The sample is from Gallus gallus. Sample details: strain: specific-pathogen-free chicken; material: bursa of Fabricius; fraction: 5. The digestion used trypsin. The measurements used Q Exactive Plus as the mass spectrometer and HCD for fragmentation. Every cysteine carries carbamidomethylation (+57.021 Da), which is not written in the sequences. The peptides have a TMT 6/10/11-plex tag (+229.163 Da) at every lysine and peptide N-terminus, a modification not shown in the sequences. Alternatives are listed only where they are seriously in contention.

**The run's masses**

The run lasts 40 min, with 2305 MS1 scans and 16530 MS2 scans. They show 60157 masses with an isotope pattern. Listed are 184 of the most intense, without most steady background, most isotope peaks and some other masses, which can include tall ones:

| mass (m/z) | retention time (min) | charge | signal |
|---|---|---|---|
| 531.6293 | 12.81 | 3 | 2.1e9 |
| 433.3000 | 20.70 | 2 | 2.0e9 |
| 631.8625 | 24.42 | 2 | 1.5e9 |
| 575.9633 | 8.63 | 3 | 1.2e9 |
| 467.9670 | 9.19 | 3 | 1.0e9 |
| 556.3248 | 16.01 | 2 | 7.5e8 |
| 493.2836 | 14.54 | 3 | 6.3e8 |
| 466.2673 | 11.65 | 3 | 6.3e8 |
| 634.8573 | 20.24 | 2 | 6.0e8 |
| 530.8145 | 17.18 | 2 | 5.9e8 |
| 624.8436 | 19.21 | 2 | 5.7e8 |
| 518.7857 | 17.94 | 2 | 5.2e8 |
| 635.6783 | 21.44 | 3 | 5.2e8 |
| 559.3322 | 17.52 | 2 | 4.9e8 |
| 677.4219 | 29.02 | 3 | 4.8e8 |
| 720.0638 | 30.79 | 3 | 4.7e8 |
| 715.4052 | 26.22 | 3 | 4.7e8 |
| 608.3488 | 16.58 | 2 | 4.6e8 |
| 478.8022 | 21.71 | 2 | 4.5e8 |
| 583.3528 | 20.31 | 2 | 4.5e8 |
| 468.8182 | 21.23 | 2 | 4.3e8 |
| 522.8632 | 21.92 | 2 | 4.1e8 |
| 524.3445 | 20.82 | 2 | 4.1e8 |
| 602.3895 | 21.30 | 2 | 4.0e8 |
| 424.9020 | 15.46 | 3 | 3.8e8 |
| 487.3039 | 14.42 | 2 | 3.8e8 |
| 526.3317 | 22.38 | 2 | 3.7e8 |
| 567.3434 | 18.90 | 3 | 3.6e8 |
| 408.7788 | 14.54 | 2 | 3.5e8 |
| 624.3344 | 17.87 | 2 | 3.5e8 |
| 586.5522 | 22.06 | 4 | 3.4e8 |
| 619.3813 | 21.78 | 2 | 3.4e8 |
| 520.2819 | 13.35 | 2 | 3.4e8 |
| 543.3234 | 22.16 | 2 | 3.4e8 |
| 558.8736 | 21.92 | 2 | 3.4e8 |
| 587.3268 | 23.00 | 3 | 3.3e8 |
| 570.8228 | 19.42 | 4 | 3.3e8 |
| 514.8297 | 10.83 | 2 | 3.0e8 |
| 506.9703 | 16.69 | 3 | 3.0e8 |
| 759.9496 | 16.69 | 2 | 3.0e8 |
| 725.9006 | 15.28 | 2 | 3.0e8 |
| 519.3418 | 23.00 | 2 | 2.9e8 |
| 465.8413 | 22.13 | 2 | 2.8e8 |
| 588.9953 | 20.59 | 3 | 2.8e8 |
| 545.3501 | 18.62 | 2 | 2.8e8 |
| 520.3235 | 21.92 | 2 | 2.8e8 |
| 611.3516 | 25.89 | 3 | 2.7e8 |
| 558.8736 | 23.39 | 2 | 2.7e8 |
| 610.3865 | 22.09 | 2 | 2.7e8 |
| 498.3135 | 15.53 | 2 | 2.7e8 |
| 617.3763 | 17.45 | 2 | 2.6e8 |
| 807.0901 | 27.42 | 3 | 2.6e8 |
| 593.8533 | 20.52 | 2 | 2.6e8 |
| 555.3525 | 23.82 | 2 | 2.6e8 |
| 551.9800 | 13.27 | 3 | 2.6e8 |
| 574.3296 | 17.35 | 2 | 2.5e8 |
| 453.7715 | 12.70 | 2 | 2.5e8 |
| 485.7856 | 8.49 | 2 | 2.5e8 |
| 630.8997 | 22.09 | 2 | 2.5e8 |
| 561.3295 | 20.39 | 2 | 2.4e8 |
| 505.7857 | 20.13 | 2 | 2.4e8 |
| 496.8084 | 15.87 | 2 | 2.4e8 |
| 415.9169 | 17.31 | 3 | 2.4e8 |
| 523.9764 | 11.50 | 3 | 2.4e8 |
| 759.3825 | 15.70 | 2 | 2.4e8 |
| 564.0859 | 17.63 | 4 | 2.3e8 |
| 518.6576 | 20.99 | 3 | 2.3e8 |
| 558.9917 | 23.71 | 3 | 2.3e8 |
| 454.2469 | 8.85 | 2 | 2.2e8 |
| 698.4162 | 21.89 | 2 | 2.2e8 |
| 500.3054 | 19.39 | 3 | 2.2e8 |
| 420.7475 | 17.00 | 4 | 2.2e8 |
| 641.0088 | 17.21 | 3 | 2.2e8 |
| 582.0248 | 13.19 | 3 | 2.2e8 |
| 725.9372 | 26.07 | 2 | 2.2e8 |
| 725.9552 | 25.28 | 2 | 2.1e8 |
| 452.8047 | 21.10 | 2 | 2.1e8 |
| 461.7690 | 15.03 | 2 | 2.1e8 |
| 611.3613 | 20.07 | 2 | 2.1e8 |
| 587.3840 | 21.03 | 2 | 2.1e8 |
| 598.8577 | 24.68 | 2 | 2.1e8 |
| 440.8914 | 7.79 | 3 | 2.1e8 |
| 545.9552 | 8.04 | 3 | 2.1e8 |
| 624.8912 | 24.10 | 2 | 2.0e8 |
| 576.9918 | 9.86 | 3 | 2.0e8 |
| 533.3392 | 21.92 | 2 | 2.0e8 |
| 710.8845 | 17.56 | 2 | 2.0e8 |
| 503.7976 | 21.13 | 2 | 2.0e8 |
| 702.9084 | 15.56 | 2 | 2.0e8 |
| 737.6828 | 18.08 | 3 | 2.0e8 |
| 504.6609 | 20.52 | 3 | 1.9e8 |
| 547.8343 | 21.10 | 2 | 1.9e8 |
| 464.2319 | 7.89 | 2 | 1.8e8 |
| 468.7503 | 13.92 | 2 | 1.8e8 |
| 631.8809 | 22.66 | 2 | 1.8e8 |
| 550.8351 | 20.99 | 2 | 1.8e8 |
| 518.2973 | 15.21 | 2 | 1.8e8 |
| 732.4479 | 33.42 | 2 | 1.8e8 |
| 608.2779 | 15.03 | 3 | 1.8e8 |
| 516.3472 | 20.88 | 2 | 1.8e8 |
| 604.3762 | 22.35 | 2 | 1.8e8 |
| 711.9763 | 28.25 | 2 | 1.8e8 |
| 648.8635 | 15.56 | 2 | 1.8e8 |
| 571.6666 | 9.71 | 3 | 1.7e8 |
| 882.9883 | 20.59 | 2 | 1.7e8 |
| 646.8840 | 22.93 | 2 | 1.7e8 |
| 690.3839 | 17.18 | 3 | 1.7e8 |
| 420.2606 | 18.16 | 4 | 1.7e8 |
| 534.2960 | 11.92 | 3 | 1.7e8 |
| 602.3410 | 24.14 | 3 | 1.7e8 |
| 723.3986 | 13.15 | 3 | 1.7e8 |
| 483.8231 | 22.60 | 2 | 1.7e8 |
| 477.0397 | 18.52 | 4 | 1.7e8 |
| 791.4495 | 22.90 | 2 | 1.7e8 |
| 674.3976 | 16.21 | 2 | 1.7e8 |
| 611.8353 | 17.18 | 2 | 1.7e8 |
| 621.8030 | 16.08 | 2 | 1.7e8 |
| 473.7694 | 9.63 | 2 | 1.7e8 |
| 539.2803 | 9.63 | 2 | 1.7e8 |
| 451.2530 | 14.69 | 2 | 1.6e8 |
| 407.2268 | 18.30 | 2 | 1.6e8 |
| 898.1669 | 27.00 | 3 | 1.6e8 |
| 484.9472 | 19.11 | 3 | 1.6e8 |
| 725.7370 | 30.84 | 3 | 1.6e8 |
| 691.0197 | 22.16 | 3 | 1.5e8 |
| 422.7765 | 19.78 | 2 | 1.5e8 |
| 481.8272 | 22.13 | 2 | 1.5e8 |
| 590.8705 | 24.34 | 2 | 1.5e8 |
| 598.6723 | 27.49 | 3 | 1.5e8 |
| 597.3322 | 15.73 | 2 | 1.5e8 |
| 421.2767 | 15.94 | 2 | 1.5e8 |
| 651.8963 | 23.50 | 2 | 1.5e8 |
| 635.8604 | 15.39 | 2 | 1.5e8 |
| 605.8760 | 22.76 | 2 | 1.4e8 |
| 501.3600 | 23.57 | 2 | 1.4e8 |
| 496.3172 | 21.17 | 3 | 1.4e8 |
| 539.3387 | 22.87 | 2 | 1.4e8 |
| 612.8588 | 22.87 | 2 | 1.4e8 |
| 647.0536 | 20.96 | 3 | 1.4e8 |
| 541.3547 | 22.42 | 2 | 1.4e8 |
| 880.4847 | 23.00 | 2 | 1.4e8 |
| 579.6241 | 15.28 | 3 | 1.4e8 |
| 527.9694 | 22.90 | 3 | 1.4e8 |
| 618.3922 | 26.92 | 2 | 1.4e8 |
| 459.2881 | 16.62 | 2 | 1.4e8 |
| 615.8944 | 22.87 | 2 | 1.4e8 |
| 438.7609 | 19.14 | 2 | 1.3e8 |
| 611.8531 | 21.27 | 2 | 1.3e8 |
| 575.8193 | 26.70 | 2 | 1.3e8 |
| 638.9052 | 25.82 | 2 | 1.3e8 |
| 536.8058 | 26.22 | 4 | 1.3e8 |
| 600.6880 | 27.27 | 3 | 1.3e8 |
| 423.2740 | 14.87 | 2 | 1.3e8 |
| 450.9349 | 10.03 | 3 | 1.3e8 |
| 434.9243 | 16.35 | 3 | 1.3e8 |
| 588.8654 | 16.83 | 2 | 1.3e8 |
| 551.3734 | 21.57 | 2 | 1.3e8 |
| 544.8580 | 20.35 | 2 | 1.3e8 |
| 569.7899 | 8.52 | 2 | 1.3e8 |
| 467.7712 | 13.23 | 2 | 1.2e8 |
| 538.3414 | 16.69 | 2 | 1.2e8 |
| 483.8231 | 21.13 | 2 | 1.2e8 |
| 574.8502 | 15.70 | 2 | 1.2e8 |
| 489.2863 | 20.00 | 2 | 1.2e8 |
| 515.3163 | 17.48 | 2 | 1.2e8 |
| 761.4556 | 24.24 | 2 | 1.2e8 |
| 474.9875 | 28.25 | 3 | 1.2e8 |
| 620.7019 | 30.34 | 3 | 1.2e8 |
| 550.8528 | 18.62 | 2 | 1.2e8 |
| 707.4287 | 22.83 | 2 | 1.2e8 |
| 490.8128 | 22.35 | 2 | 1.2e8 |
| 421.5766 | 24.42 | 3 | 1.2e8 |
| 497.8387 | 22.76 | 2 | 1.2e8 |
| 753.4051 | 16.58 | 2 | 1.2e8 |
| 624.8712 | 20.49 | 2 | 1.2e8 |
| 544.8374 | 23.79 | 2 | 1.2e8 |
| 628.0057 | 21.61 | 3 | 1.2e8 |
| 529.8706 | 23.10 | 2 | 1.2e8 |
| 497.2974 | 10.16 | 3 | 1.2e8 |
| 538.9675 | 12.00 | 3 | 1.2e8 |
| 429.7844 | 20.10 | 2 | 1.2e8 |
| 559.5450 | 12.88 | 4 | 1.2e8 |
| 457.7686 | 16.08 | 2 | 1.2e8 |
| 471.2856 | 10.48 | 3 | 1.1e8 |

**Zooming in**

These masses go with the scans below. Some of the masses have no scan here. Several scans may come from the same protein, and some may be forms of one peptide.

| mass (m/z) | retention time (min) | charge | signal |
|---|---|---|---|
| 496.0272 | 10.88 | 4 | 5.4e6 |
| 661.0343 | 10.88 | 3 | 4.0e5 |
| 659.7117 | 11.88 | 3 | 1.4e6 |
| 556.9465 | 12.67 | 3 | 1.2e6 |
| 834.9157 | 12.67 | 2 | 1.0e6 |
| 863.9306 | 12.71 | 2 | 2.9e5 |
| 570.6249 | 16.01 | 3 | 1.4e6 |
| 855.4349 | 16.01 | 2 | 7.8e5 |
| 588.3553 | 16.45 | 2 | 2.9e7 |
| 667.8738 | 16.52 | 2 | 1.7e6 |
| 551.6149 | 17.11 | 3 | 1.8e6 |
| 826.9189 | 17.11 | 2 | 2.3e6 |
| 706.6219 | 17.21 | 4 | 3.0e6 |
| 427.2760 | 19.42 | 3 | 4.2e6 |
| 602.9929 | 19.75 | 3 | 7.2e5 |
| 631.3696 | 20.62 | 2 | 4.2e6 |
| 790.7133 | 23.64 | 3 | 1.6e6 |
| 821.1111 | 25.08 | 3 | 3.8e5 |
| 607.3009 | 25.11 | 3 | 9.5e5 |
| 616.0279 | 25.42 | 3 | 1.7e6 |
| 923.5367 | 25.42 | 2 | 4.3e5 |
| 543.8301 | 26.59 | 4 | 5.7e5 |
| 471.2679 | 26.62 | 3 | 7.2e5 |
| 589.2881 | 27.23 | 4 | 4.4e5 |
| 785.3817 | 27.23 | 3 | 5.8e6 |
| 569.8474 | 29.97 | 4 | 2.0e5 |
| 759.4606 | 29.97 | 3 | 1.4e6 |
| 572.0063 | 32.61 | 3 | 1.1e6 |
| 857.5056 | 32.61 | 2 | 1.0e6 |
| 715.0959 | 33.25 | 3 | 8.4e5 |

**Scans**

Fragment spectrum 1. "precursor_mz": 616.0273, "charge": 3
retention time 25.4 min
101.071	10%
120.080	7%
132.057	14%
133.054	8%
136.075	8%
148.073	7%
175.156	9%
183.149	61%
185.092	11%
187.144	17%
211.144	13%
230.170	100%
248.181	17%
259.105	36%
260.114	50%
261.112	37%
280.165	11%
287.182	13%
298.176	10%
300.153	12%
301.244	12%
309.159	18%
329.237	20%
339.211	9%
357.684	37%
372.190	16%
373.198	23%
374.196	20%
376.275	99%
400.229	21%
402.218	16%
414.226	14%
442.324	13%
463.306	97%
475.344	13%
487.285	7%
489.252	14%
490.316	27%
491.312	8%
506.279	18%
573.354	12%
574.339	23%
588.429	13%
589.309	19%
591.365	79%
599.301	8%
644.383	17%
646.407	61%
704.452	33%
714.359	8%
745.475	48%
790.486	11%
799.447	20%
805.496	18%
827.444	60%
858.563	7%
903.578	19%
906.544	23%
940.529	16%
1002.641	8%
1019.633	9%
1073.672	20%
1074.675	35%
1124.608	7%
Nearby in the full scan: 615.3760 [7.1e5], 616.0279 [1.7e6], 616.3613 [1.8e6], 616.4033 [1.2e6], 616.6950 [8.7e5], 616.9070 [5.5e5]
Annotation: cleaved tag (230.170), y1 (376.275), y2 (463.306), y3 (591.365), b6 (827.444), y4 (704.452), y3-NH3 (574.339), y6 (906.544), a6 (799.447), y5 (805.496), b2 (402.218), b7 (940.529), b3 (489.252), y3-H2O++ (287.182), y3-H2O (573.354), imm(Q) (101.071), y7 (1019.633), b5 (714.359), b4-H2O (599.301), b9-H2O (1124.608)
Interpretation: GDSQPILTTLQSK 99%

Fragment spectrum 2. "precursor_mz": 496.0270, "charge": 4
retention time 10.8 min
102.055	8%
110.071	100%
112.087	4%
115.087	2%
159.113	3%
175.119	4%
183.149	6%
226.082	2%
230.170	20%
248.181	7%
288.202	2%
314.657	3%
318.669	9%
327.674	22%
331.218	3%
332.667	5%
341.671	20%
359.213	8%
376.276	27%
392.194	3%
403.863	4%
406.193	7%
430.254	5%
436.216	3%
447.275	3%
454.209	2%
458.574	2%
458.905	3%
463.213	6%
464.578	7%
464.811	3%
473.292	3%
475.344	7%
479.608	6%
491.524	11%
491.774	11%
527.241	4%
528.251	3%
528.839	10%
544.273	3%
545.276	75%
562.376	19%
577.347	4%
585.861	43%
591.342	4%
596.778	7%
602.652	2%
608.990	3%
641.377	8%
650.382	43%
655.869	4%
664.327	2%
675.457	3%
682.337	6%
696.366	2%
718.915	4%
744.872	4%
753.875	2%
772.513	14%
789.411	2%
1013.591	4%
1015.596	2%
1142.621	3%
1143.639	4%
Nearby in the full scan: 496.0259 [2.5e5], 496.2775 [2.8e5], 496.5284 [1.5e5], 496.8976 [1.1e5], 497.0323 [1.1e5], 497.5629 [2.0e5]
Annotation: imm(H) (110.071), b3 (545.276), y9++ (650.382), y8++ (585.861), y1 (376.276), b4++ (341.671), cleaved tag (230.170), y3 (562.376), y5 (772.513), p-NH3++++ (491.774), p-H2O++++ (491.524), y7++ (528.839), b1 (359.213), y9-H2O++ (641.377), imm(E) (102.055), y2 (475.344), b5++ (406.193), b8-NH3++ (596.778), b6++ (463.213), y10+++ (479.608), b4 (682.337), b4-H2O++ (332.667), b2 (430.254), b7++ (527.241), y8-NH3++ (577.347), b8+++ (403.863), y10++ (718.915), imm(R-NH3) (112.087), b11-H2O++ (744.872), y6++ (464.811), b9+++ (436.216), int ENQR (528.251), y4 (675.457), a1 (331.218), b11++ (753.875), b4-H2O (664.327), b6-H2O++ (454.209)
Interpretation: EADHENQRPISVK 99%

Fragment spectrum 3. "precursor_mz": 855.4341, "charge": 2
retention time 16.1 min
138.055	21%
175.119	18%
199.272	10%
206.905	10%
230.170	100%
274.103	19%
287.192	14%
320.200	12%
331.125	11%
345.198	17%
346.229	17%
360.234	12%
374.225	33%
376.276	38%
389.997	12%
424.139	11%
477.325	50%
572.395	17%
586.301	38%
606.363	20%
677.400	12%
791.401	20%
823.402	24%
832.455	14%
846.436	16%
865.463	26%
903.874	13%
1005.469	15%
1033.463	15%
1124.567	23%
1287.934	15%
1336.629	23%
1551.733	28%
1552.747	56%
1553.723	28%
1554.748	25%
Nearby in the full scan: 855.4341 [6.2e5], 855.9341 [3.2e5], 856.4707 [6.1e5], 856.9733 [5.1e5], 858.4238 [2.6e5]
Annotation: cleaved tag (230.170), y2 (477.325), b4 (586.301), y1 (376.276), b2 (374.225), y6 (865.463), y10 (1336.629), y8 (1124.567), y3 (606.363), a2 (346.229), p-H2O++ (846.436), a8 (1005.469), b8 (1033.463), b1 (287.192), y4 (677.400)
Interpretation: GSPDCVGMAETK 99%

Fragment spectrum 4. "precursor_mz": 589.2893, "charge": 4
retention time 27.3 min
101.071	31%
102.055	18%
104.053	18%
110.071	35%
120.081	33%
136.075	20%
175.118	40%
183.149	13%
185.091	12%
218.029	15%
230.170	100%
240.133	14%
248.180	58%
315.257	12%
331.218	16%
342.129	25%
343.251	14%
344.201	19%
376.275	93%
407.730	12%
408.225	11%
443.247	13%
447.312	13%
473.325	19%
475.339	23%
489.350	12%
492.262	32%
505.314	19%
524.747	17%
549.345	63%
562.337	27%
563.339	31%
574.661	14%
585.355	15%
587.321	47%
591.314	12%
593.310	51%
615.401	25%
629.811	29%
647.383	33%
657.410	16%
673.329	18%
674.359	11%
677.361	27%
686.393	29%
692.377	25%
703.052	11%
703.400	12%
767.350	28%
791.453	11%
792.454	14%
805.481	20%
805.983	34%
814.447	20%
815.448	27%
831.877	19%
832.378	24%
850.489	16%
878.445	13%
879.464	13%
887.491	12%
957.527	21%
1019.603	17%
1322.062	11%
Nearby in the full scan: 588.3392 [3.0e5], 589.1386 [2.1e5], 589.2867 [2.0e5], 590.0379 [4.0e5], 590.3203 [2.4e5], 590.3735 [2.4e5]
Annotation: cleaved tag (230.170), b3 (593.310), y1 (175.118), imm(F) (120.081), b2 (492.262), imm(Q) (101.071), y10++ (629.811), y13++ (767.350), b4 (692.377), y14++ iso1 (832.378), y14++ (831.877), imm(M) (104.053), y11++ (673.329), imm(E) (102.055), y8++ (524.747), y2 (331.218), b6 (878.445)
Interpretation: FDTVEGMSPLAQMEEERR 99%

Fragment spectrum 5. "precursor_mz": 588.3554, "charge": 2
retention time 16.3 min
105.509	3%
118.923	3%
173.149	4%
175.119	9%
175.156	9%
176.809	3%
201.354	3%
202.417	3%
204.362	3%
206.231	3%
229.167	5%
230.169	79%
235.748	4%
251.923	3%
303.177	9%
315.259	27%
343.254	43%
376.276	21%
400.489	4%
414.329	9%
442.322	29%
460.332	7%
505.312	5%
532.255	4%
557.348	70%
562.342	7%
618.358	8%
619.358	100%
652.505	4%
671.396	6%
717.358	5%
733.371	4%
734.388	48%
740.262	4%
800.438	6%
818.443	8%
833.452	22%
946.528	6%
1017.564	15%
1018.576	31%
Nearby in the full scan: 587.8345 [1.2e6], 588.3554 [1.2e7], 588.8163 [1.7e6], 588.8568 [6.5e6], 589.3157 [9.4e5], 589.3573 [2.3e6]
Annotation: y4 (619.358), cleaved tag (230.169), b3 (557.348), y5 (734.388), b1 (343.254), b2 (442.322), a1 (315.259), y6 (833.452), y1 (376.276), a2 (414.329), y3 (562.342), b5 (671.396), b6 (800.438), y2 (505.312), y5-NH3 (717.358)
Interpretation: LVN(deam)GGEK 99%

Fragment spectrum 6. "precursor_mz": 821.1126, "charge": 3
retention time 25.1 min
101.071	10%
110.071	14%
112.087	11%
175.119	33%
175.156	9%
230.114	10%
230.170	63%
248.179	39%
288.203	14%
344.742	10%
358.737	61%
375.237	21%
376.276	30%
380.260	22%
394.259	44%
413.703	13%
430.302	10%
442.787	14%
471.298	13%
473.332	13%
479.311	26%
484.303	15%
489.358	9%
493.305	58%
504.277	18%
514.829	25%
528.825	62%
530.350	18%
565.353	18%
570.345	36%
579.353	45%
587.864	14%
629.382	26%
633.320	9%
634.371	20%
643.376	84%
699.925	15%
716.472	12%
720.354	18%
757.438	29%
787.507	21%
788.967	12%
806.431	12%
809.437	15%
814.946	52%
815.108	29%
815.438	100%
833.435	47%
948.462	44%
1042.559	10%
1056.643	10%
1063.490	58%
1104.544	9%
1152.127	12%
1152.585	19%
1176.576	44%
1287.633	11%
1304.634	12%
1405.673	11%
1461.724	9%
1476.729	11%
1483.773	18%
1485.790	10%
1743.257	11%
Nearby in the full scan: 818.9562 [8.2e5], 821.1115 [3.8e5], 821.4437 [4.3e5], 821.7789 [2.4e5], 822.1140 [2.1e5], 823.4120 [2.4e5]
Annotation: p-NH3+++ (815.438), b8++ (643.376), cleaved tag (230.170), b6++ (528.825), b2++ (358.737), y9 (1063.490), b5++ (493.305), b11++ (814.946), y7 (833.435), b7++ (579.353), y10 (1176.576), b3++ (394.259), y8 (948.462), b7-H2O++ (570.345), y1 (175.119), b10++ (757.438), p-H2O+++ (815.108), y3 (375.237), b3 (787.507), b8-H2O++ (634.371), y4 (504.277), y6 (720.354), b9++ (699.925), b5-H2O++ (484.303), b4++ (442.787), b11-NH3++ (806.431), b2 (716.472), y11 (1304.634), y12 (1405.673), y13 (1476.729), imm(R-NH3) (112.087), int TQ (230.114), b6 (1056.643), imm(Q) (101.071), y5 (633.320)
Interpretation: KEAPTATQLDDLSEELSR 99%

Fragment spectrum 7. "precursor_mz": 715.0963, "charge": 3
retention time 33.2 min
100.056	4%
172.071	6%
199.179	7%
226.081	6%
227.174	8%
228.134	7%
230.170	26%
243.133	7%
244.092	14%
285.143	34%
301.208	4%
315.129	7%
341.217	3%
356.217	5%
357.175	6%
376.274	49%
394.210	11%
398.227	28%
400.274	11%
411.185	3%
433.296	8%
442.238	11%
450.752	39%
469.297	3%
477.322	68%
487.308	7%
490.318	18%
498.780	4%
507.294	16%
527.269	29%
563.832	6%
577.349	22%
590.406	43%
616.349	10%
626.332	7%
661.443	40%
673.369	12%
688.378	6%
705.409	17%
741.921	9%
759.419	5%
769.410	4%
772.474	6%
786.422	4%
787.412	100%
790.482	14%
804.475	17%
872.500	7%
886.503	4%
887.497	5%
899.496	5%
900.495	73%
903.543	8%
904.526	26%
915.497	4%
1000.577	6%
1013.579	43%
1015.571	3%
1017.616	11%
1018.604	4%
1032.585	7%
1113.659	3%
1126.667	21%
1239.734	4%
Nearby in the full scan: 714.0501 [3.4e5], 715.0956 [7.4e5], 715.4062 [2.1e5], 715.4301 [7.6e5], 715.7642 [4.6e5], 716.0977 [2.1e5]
Annotation: b6 (787.412), b7 (900.495), y2 (477.322), y1 (376.274), b8 (1013.579), y3 (590.406), y4 (661.443), cleaved tag (230.170), y6 (904.526), b9 (1126.667), y5 (790.482), int NE (244.092), b5 (673.369), y7 (1017.616), b2 (400.274), b4 (616.349), int LL (227.174), int NEA (315.129), int NL (228.134), int LL-CO (199.179), b3 (487.308), y14++ (872.500), int LNE (357.175), int GN (172.071), y5-H2O (772.474), y7-NH3 (1000.577), int NE-H2O (226.081), y6-NH3 (887.497), a6 (759.419), b1 (301.208), b3-H2O (469.297), y8-NH3 (1113.659), int NLL (341.217)
Interpretation: AVSEGNLLLLNEALTK 99%

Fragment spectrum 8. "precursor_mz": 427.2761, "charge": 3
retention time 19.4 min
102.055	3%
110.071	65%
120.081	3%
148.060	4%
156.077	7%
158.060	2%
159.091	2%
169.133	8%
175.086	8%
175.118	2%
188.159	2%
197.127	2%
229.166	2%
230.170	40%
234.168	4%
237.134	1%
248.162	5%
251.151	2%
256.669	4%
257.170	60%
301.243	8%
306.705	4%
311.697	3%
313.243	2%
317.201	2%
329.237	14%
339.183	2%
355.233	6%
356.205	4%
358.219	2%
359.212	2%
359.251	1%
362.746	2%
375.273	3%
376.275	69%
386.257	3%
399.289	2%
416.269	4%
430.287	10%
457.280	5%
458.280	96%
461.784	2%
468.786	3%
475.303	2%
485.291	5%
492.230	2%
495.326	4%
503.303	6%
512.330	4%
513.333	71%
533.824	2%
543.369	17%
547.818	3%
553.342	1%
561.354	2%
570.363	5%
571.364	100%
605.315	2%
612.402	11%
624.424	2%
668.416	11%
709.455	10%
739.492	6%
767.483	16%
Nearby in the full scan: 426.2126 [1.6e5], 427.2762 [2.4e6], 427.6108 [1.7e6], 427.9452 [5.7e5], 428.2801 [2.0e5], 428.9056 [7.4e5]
Annotation: b3 (571.364), b2 (458.280), y2 (513.333), y1 (376.275), imm(H) (110.071), y2++ (257.170), cleaved tag (230.170), a3 (543.369), b5 (767.483), b1 (329.237), b4 (668.416), y3 (612.402), a2 (430.287), y4 (709.455), a1 (301.243), int PV-CO (169.133), y4++ (355.233), a5 (739.492), y3++ (306.705), y2-H2O (495.326), imm(E) (102.055), int PV (197.127), int VH (237.134), y1-NH3 (359.251)
Interpretation: VEIPVHK 99%

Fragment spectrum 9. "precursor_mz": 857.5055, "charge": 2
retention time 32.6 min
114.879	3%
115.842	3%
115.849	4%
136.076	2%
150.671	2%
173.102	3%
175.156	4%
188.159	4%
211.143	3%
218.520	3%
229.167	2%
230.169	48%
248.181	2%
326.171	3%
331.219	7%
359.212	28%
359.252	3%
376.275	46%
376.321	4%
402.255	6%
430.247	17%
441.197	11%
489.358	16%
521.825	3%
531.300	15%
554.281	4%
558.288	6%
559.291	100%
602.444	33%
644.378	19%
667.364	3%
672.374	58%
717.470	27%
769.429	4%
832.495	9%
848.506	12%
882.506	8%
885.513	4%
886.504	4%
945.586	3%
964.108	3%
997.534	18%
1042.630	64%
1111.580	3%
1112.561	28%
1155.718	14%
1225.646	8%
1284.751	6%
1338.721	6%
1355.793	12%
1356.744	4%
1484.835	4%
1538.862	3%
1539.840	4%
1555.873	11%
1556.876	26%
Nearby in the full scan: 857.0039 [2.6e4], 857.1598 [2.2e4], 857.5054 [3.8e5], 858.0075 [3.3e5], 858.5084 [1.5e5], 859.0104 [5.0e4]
Annotation: b3 (559.291), y7 (1042.630), b4 (672.374), cleaved tag (230.169), y1 (376.275), y3 (602.444), b1 (359.212), b8 (1112.561), y4 (717.470), a4 (644.378), b7 (997.534), b2 (430.247), y2 (489.358), a3 (531.300), y8 (1155.718), p-H2O++ (848.506), y10 (1355.793), int PLDD (441.197), y5 (832.495), b9 (1225.646), b6 (882.506), a1 (331.219), y9 (1284.751), b10 (1338.721), a2 (402.255), b5 (769.429), int PLDDL (554.281), y6 (945.586), int LP (211.143), int PLD (326.171), int PLDDLL (667.364), y1-NH3 (359.252), y7++ (521.825)
Interpretation: EAELPLDDLLK 99%

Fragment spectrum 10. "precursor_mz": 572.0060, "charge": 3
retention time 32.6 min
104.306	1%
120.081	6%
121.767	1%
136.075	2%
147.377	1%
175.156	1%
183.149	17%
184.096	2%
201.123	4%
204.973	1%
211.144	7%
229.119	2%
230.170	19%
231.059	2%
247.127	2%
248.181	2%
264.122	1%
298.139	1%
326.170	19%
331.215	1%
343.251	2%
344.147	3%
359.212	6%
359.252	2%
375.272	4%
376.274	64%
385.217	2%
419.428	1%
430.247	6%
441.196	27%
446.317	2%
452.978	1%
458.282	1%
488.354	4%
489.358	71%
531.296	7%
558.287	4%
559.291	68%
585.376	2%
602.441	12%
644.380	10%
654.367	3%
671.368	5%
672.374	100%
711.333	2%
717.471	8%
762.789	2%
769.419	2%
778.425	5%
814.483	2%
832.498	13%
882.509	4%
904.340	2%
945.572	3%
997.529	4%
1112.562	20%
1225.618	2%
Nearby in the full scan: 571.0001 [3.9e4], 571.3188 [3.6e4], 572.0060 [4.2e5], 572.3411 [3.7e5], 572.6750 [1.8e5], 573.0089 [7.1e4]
The same neutral mass as scan 9, in a different charge state and at about the same time. Shared peaks include that scan's b7, b8, y1, y2, y3, y4, y5 and y6.
Annotation: b4 (672.374), y2 (489.358), b3 (559.291), y1 (376.274), int PLDD (441.196), b8 (1112.562), cleaved tag (230.170), int PLD (326.170), int LP-CO (183.149), y5 (832.498), y3 (602.441), a4 (644.380), y4 (717.471), a3 (531.296), int LP (211.144), b2 (430.247), b1 (359.212), b6 (882.509), int LD-CO (201.123), b7 (997.529), y6 (945.572), b4-H2O (654.367), int LDD (344.147), y5-H2O (814.483), b5 (769.419), int LD (229.119), y1-NH3 (359.252), int DD (231.059), a1 (331.215)
Interpretation: EAELPLDDLLK 99%

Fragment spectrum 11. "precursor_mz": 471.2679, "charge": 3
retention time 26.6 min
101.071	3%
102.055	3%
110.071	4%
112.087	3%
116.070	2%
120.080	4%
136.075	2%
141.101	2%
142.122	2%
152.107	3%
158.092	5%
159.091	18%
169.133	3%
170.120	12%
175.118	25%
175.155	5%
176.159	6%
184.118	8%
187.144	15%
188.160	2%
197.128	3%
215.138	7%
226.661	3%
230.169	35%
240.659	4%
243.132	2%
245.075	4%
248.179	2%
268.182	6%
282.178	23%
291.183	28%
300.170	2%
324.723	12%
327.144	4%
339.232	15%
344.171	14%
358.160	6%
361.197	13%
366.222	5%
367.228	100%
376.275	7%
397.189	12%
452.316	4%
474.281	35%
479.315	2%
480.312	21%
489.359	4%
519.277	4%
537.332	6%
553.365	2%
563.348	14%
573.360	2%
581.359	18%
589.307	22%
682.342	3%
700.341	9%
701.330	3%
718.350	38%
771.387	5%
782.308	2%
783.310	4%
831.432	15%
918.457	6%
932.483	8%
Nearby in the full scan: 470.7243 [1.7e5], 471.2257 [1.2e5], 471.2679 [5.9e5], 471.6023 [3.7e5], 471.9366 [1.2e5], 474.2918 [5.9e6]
Annotation: b1 (367.228), y5 (718.350), cleaved tag (230.169), y3 (474.281), b3++ (291.183), y1 (175.118), b3-H2O++ (282.178), y4 (589.307), b2 (480.312), imm(W) (159.091), b3 (581.359), int IT-CO (187.144), y6 (831.432), a1 (339.232), b3-H2O (563.348), y2-NH3 (344.171), y2 (361.197), y5-H2O (700.341), y7 (932.483), b1++ (184.118), int IT (215.138), int IED (358.160), y1-NH3 (158.092), int ED (245.075), imm(H) (110.071), b2++ (240.659), a2 (452.316), y5-NH3 (701.330), imm(E) (102.055), imm(R-NH3) (112.087), int IT-H2O (197.128), int LW (300.170), int IE (243.132), a3 (553.365)
Interpretation: HITIEDLWR 99%

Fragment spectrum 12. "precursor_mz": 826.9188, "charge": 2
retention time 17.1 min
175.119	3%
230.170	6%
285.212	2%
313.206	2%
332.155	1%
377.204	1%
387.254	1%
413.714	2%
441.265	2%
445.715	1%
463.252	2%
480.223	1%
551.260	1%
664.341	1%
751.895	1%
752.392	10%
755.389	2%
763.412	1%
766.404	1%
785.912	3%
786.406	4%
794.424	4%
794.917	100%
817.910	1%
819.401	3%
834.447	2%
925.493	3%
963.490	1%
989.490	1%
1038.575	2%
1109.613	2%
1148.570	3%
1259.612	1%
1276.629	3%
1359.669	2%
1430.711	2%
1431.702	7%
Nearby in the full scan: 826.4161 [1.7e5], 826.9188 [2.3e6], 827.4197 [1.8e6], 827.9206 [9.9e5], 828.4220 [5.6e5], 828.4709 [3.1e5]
Annotation: p-CH4SO++ (794.917), cleaved tag (230.170), y11 (1148.570), y12 (1276.629), y1 (175.119), b7-CH4SO (925.493), y8 (834.447), b8-CH4SO (1038.575), b2-CH4SO (441.265), b5-CH4SO (755.389), b9-CH4SO (1109.613), y3-NH3 (332.155), y5 (551.260), p-H2O++ (817.910), y12-NH3 (1259.612), b1 (377.204), y6 (664.341), y9 (963.490), b7 (989.490), y4 (480.223), y7 (763.412)
Interpretation: M(ox)QGQEAVLAMSSR 90%

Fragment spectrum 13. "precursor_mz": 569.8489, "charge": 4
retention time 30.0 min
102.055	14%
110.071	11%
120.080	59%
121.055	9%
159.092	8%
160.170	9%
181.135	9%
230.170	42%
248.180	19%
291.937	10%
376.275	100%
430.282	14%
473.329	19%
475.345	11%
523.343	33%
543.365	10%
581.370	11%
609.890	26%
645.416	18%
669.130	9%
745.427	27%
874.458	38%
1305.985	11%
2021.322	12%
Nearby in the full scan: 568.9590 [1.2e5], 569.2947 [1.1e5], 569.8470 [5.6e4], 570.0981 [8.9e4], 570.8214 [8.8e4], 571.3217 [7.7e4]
Annotation: y1 (376.275), cleaved tag (230.170), b6 (874.458), b5 (745.427), y7++ (609.890), y8++ (645.416), imm(E) (102.055), b2 (430.282), y2 (475.345), y6++ (581.370), b3 (543.365)
Interpretation: SILSDEIAGLKDTVK 99%

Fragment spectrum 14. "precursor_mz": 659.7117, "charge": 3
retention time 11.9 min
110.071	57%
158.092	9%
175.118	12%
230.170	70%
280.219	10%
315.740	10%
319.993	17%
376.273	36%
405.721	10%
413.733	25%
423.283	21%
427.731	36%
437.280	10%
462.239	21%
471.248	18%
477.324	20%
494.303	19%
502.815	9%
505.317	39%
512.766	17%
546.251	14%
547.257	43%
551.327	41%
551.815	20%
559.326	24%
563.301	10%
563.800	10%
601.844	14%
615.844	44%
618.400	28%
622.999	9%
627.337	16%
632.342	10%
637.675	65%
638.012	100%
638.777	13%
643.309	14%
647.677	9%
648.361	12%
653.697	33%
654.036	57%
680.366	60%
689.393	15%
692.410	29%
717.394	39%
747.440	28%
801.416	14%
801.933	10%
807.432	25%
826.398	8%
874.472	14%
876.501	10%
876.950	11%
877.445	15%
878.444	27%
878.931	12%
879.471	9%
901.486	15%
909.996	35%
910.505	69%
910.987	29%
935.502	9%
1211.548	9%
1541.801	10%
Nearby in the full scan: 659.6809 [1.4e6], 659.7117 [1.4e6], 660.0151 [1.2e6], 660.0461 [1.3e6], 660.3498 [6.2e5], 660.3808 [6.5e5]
Annotation: cleaved tag (230.170), b8++ (680.366), p-NH3+++ (654.036), b7++ (615.844), b6++ (551.327), y2 (505.317), y1 (376.273), y4 (747.440), y3 (618.400), b5++ (494.303), b4++ (437.280)
Interpretation: KASQNNEEIEK 99%

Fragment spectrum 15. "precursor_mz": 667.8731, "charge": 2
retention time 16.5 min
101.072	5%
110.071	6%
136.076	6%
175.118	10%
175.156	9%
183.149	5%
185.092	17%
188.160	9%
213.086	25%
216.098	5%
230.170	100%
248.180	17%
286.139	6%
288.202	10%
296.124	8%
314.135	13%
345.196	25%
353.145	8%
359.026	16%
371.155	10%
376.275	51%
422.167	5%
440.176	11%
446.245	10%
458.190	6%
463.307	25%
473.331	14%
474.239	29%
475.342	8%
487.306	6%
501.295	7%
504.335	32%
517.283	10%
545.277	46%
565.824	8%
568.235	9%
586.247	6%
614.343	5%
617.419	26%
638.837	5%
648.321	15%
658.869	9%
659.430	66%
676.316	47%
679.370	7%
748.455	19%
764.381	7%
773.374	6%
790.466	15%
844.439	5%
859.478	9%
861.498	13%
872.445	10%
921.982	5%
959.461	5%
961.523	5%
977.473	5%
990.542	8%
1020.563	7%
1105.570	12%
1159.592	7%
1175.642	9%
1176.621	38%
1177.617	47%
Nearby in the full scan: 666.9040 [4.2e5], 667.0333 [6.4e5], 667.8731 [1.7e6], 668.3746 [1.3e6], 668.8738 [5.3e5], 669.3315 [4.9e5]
Annotation: cleaved tag (230.170), y4 (659.430), y1 (376.275), b4 (676.316), b3 (545.277), b2 (474.239), y2 (463.307), b1 (345.196), y5 (790.466), a4 (648.321), y6 (861.498), b6 (872.445), a2 (446.245), a3 (517.283), p-H2O++ (658.869), y7 (990.542), b5 (773.374), a6 (844.439), b7 (959.461)
Interpretation: DEAMPVSK 99%

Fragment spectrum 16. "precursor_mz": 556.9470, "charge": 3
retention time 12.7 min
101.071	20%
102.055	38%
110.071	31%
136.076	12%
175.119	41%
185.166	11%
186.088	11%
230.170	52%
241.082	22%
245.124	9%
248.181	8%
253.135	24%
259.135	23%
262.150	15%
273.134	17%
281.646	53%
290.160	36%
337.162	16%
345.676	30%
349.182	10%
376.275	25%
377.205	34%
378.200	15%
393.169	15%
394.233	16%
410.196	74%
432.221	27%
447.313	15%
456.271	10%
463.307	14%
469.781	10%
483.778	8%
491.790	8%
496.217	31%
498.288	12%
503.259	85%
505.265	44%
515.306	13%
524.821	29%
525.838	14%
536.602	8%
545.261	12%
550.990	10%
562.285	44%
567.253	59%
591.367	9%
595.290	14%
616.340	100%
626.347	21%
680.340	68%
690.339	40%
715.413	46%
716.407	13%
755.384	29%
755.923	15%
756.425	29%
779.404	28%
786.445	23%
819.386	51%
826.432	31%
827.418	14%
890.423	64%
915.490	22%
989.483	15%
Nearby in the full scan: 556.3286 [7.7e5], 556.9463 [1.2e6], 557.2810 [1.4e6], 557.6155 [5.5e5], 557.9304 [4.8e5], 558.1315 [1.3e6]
Against scan 12, this peptide measures about 16.00 Da heavier. Recurring here: scan 12's b1, b7 and y1. Moved by the same mass: scan 12's y4 to 496.217, y5 to 567.253, y6 to 680.340, y7 to 779.404.
Annotation: y6-CH4SO (616.340), y5-CH4SO (503.259), y6 (680.340), b6 (890.423), y5 (567.253), cleaved tag (230.170), b5 (819.386), y7-CH4SO (715.413), b3 (562.285), b2 (505.265), y1 (175.119), b4 (690.339), imm(E) (102.055), b1 (377.205), y4 (496.217), b5-CH4SO (755.384), y7 (779.404), y4-CH4SO (432.221), y8-CH4SO (786.445), y9-CH4SO (915.490), b4-CH4SO (626.347), imm(Q) (101.071), b7 (989.483), y2 (262.150), b3-NH3 (545.261), b3-CH4SO (498.288), y3 (349.182), y2-NH3 (245.124)
Interpretation: M(ox)QGQEAVLAM(ox)SSR 99%

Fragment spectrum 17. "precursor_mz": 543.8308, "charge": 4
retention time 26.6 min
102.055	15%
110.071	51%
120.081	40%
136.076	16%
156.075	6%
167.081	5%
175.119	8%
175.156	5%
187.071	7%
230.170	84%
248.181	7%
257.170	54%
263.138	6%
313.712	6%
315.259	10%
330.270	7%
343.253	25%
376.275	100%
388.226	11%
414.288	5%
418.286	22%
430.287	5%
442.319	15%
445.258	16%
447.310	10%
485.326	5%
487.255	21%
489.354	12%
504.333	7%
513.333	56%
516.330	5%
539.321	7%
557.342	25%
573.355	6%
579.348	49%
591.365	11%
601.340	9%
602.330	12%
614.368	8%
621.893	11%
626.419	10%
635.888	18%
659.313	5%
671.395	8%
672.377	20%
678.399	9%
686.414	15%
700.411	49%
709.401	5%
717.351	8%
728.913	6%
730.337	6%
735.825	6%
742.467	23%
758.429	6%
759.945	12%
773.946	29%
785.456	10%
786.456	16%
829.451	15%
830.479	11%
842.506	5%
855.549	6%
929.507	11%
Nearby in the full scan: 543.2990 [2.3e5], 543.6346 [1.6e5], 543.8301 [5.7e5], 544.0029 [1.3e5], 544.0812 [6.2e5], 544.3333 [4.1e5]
Relative to scan 5, this peptide measures about 996.60 Da heavier. The peaks in common include that scan's b1, b2, b3, b5 and y1.
Annotation: y1 (376.275), cleaved tag (230.170), y2 (513.333), y2++ (257.170), imm(H) (110.071), b7++ (579.348), b9++ (700.411), imm(F) (120.081), b10++ (773.946), b3 (557.342), b1 (343.253), b8++ (635.888), imm(E) (102.055), b2 (442.319), b11++ (830.479), y3 (626.419), a1 (315.259), b5 (671.395), b4 (614.368), y10+++ (539.321), int GE (187.071), y3++ (313.712)
Interpretation: LVN(deam)GGEKLEFLHK 99%

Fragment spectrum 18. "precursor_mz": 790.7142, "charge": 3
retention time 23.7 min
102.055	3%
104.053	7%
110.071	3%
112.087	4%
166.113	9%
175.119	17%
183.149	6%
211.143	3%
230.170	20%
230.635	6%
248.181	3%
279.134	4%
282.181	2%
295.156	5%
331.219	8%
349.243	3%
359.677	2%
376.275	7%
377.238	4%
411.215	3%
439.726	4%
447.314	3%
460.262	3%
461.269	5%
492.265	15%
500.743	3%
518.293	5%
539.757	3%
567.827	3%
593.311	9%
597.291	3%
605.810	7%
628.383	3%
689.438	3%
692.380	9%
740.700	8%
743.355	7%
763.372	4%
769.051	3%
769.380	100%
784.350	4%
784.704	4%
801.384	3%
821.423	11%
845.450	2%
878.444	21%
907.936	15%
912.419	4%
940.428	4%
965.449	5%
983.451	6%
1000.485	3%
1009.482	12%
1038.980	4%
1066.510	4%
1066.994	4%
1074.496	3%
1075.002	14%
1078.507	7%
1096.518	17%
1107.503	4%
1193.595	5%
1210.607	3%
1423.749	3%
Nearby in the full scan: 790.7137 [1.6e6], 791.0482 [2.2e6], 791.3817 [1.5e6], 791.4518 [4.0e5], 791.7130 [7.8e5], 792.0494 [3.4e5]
Against scan 4, the neutral mass is about 15.99 Da heavier. Recurring here: scan 4's b2, b3, b4, b6, y1 and y2.
Annotation: p-CH4SO+++ (769.380), b6 (878.444), cleaved tag (230.170), b8 (1096.518), y1 (175.119), b2 (492.265), b7 (1009.482), b5 (821.423), b4 (692.380), b3 (593.311), y2++ (166.113), y2 (331.219), b8-H2O (1078.507), imm(M) (104.053), y3++ (230.635), y4++ (295.156), imm(R-NH3) (112.087), b1 (377.238), p-H2O+++ (784.704), imm(E) (102.055), y8-CH4SO (1000.485), y6-CH4SO (801.384), y3 (460.262), a1 (349.243), int PLA (282.181), y5++ (359.677)
Interpretation: FDTVEGMSPLAQM(ox)EEERR 99%

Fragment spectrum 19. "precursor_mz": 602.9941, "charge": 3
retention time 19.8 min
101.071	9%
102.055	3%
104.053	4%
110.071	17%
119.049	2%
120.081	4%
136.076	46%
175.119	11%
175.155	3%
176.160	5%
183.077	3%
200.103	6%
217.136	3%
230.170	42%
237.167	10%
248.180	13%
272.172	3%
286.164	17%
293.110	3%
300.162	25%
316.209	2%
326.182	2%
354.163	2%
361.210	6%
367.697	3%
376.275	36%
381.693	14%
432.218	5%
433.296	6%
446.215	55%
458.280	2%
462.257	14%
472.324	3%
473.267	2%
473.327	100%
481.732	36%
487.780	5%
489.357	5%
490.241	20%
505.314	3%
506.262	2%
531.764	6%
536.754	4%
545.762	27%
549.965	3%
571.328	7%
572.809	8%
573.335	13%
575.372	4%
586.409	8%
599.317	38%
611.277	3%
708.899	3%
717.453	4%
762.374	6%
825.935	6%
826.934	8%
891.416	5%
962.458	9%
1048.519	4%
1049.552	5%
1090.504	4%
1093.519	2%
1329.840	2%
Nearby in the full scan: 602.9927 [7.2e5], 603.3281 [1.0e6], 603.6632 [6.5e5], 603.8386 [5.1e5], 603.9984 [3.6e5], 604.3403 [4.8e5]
Annotation: y2 (473.327), b5++ (446.215), imm(Y) (136.076), cleaved tag (230.170), b3 (599.317), y1 (376.275), b6++ (481.732), b7++ (545.762), b3++ (300.162), imm(H) (110.071), b4++ (381.693), b2 (462.257), y2++ (237.167), b6 (962.458), imm(Q) (101.071), y3 (586.409), b4 (762.374), int AQ (200.103), b1 (361.210), b5 (891.416), y4 (717.453), b7-H2O++ (536.754), imm(M) (104.053), imm(E) (102.055), int YE (293.110), b8++ (611.277)
Interpretation: MTHYEAQMLPK 99%

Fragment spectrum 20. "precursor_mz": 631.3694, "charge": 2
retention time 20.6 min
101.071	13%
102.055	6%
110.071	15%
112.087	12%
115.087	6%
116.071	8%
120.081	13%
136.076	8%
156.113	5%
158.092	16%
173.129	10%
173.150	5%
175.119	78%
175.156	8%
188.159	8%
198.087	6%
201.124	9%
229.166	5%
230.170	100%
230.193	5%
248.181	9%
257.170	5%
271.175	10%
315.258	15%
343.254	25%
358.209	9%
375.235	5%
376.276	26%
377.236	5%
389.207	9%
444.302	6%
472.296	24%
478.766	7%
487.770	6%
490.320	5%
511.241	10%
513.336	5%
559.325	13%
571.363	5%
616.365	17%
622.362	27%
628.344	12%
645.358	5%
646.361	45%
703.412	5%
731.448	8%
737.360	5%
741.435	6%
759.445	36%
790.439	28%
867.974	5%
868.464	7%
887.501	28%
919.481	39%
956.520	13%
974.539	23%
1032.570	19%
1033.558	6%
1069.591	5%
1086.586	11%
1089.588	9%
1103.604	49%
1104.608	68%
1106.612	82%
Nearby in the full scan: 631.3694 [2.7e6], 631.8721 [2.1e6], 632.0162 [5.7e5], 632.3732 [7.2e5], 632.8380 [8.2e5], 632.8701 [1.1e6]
Annotation: cleaved tag (230.170), y1 (175.119), b4 (646.361), y8 (919.481), b5 (759.445), y7 (790.439), b6 (887.501), p-H2O++ (622.362), b1 (343.254), b2 (472.296), b7 (974.539), y1-NH3 (158.092), a1 (315.258), b7-H2O (956.520), imm(Q) (101.071), b3 (559.325), imm(R-NH3) (112.087), b4-H2O (628.344), int SI-CO (173.129), y2-NH3 (271.175), y3-NH3 (358.209), int SI (201.124), a5 (731.448), a2 (444.302), imm(E) (102.055), b5-H2O (741.435), y6 (703.412), y3 (375.235)
Interpretation: LESSIQSLR 99%

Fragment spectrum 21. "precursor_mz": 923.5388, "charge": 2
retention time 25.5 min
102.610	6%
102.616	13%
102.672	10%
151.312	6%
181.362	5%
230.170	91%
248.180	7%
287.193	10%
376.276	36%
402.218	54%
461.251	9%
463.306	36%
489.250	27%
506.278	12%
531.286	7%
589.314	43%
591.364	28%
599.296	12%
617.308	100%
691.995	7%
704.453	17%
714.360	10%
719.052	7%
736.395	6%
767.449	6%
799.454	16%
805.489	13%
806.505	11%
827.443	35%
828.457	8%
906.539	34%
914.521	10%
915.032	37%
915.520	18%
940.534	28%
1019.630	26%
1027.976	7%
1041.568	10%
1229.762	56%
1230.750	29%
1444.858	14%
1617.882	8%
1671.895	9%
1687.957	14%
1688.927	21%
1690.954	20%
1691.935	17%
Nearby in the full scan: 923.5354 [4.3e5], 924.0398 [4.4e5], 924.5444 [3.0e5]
Same neutral mass as scan 1, at another charge and at about the same time. Shared peaks include that scan's b7, y1, y2, y3, y4, y5, y6 and y7.
Annotation: b4 (617.308), cleaved tag (230.170), y9 (1229.762), b2 (402.218), a4 (589.314), p-NH3++ (915.032), y2 (463.306), y1 (376.276), b6 (827.443), y6 (906.539), y3 (591.364), b7 (940.534), b3 (489.250), y7 (1019.630), y4 (704.453), a6 (799.454), y11 (1444.858), y5 (805.489), b4-H2O (599.296), b5 (714.360), b1 (287.193), p-H2O++ (914.521), b8 (1041.568), a3 (461.251)
Interpretation: GDSQPILTTLQSK 99%

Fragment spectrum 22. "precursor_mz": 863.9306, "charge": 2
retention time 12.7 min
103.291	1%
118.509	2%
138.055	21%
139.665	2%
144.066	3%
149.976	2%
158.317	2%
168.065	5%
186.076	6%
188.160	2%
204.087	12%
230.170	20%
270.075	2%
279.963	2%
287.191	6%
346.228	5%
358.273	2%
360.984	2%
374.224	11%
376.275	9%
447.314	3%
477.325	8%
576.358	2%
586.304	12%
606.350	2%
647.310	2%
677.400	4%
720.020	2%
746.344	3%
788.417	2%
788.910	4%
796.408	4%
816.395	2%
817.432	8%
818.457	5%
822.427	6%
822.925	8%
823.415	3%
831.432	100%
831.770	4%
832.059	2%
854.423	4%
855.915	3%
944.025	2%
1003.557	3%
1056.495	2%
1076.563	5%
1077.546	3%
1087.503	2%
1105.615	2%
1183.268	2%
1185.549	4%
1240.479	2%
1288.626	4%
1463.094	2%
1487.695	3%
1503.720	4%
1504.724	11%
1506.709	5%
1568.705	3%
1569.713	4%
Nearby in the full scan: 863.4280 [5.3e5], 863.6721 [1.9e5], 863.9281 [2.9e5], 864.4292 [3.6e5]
Annotation: p-CH4SO++ (831.432), cleaved tag (230.170), b4 (586.304), b2 (374.224), y1 (376.275), y2 (477.325), b1 (287.191), y8-CH4SO (1076.563), a2 (346.228), y4 (677.400), p-H2O++ (854.423), b10-CH4SO (1185.549), b5 (746.344), b9-CH4SO (1056.495)
Interpretation: GSPDCVGM(ox)AETK picked at isotope +1 99%

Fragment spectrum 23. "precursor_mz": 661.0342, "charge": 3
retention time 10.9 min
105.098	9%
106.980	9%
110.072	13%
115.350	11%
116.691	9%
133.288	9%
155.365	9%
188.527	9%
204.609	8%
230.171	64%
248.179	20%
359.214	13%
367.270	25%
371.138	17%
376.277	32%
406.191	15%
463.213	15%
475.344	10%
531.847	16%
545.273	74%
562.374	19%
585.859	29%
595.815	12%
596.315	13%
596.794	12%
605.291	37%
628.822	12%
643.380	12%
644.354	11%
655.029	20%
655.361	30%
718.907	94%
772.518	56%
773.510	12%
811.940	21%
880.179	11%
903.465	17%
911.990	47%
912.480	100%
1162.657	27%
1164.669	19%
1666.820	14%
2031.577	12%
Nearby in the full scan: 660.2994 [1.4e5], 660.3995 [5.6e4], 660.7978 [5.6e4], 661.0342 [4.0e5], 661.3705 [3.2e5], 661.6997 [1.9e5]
The same neutral mass as scan 2, at another charge and at about the same time. Recurring here: scan 2's b5++, b6++, y1, y2, y3, y5, y8++ and y10++.
Annotation: y10++ (718.907), b3 (545.273), cleaved tag (230.171), y5 (772.518), b8++ (605.291), y1 (376.277), p-NH3+++ (655.361), y8++ (585.859), y12++ (811.940), p-H2O+++ (655.029), y3 (562.374), b6++ (463.213), b5++ (406.191), imm(H) (110.072), b1 (359.214), y2 (475.344)
Interpretation: EADHENQRPISVK 99%

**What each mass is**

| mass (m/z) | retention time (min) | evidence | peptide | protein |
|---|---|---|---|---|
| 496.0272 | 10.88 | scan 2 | EADHENQRPISVK | MIA3 |
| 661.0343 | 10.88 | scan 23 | EADHENQRPISVK | MIA3 |
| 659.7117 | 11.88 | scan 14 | KASQNNEEIEK | MIA3 |
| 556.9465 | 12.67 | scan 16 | M(ox)QGQEAVLAM(ox)SSR | SF3B3 |
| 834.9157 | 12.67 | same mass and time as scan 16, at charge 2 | M(ox)QGQEAVLAM(ox)SSR | SF3B3 |
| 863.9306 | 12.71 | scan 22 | GSPDCVGM(ox)AETK picked at isotope +1 | STIM2 |
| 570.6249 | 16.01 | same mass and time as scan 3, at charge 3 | GSPDCVGMAETK | STIM2 |
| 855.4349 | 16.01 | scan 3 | GSPDCVGMAETK | STIM2 |
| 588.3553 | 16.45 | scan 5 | LVN(deam)GGEK | SF3B3 |
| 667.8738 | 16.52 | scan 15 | DEAMPVSK | MIA3 |
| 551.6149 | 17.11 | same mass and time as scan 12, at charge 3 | M(ox)QGQEAVLAMSSR | SF3B3 |
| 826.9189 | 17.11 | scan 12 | M(ox)QGQEAVLAMSSR | SF3B3 |
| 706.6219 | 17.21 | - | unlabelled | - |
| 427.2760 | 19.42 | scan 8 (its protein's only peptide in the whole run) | VEIPVHK | TMPPE (rests on one peptide) |
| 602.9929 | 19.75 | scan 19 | MTHYEAQMLPK | EP400 |
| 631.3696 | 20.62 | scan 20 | LESSIQSLR | IQGAP2 |
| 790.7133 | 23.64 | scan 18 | FDTVEGMSPLAQM(ox)EEERR | SEPTIN7 |
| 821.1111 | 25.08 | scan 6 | KEAPTATQLDDLSEELSR | MIA3 |
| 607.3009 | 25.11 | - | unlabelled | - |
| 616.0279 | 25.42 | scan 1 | GDSQPILTTLQSK | IQGAP2 |
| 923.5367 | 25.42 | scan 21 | GDSQPILTTLQSK | IQGAP2 |
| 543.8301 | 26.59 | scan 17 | LVN(deam)GGEKLEFLHK | SF3B3 |
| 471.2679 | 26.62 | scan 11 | HITIEDLWR | STIM2 |
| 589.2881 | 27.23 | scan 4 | FDTVEGMSPLAQMEEERR | SEPTIN7 |
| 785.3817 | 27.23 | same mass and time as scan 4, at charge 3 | FDTVEGMSPLAQMEEERR | SEPTIN7 |
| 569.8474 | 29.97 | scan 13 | SILSDEIAGLKDTVK | MIA3 |
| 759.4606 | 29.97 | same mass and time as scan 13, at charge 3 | SILSDEIAGLKDTVK | MIA3 |
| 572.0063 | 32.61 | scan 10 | EAELPLDDLLK | EP400 |
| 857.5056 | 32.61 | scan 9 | EAELPLDDLLK | EP400 |
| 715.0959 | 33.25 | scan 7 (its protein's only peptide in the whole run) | AVSEGNLLLLNEALTK | PCID2 (rests on one peptide) |

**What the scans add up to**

- Scans 1, 20 and 21: 2 peptides of IQ motif containing GTPase activating protein 2 (IQGAP2, A0A8V0Y7K9). These scans cover residues 637-649 and 1127-1135 of its 1660 residues.
- Scans 2, 6, 13, 14, 15 and 23: 5 peptides of Transport and Golgi organization protein 1 homolog (MIA3, A0A8V0YZN6). These scans cover residues 435-460, 639-651, 1011-1021 and 1336-1350 of its 1994 residues.
- Scans 3, 11 and 22: 2 peptides of Stromal interaction molecule 2 (STIM2, A0A8V0YEH4). These scans cover residues 135-143 and 643-654 of its 740 residues.
- Scans 5, 12, 16 and 17: 3 peptides of Splicing factor 3B subunit 3 (SF3B3, A0A1D6UPS9). These scans cover residues 706-718 and 930-942 of its 1217 residues.
- Scans 9, 10 and 19: 2 peptides of E1A binding protein p400 (EP400, A0A8V0ZHD2). These scans cover residues 900-910 and 1345-1355 of its 3055 residues.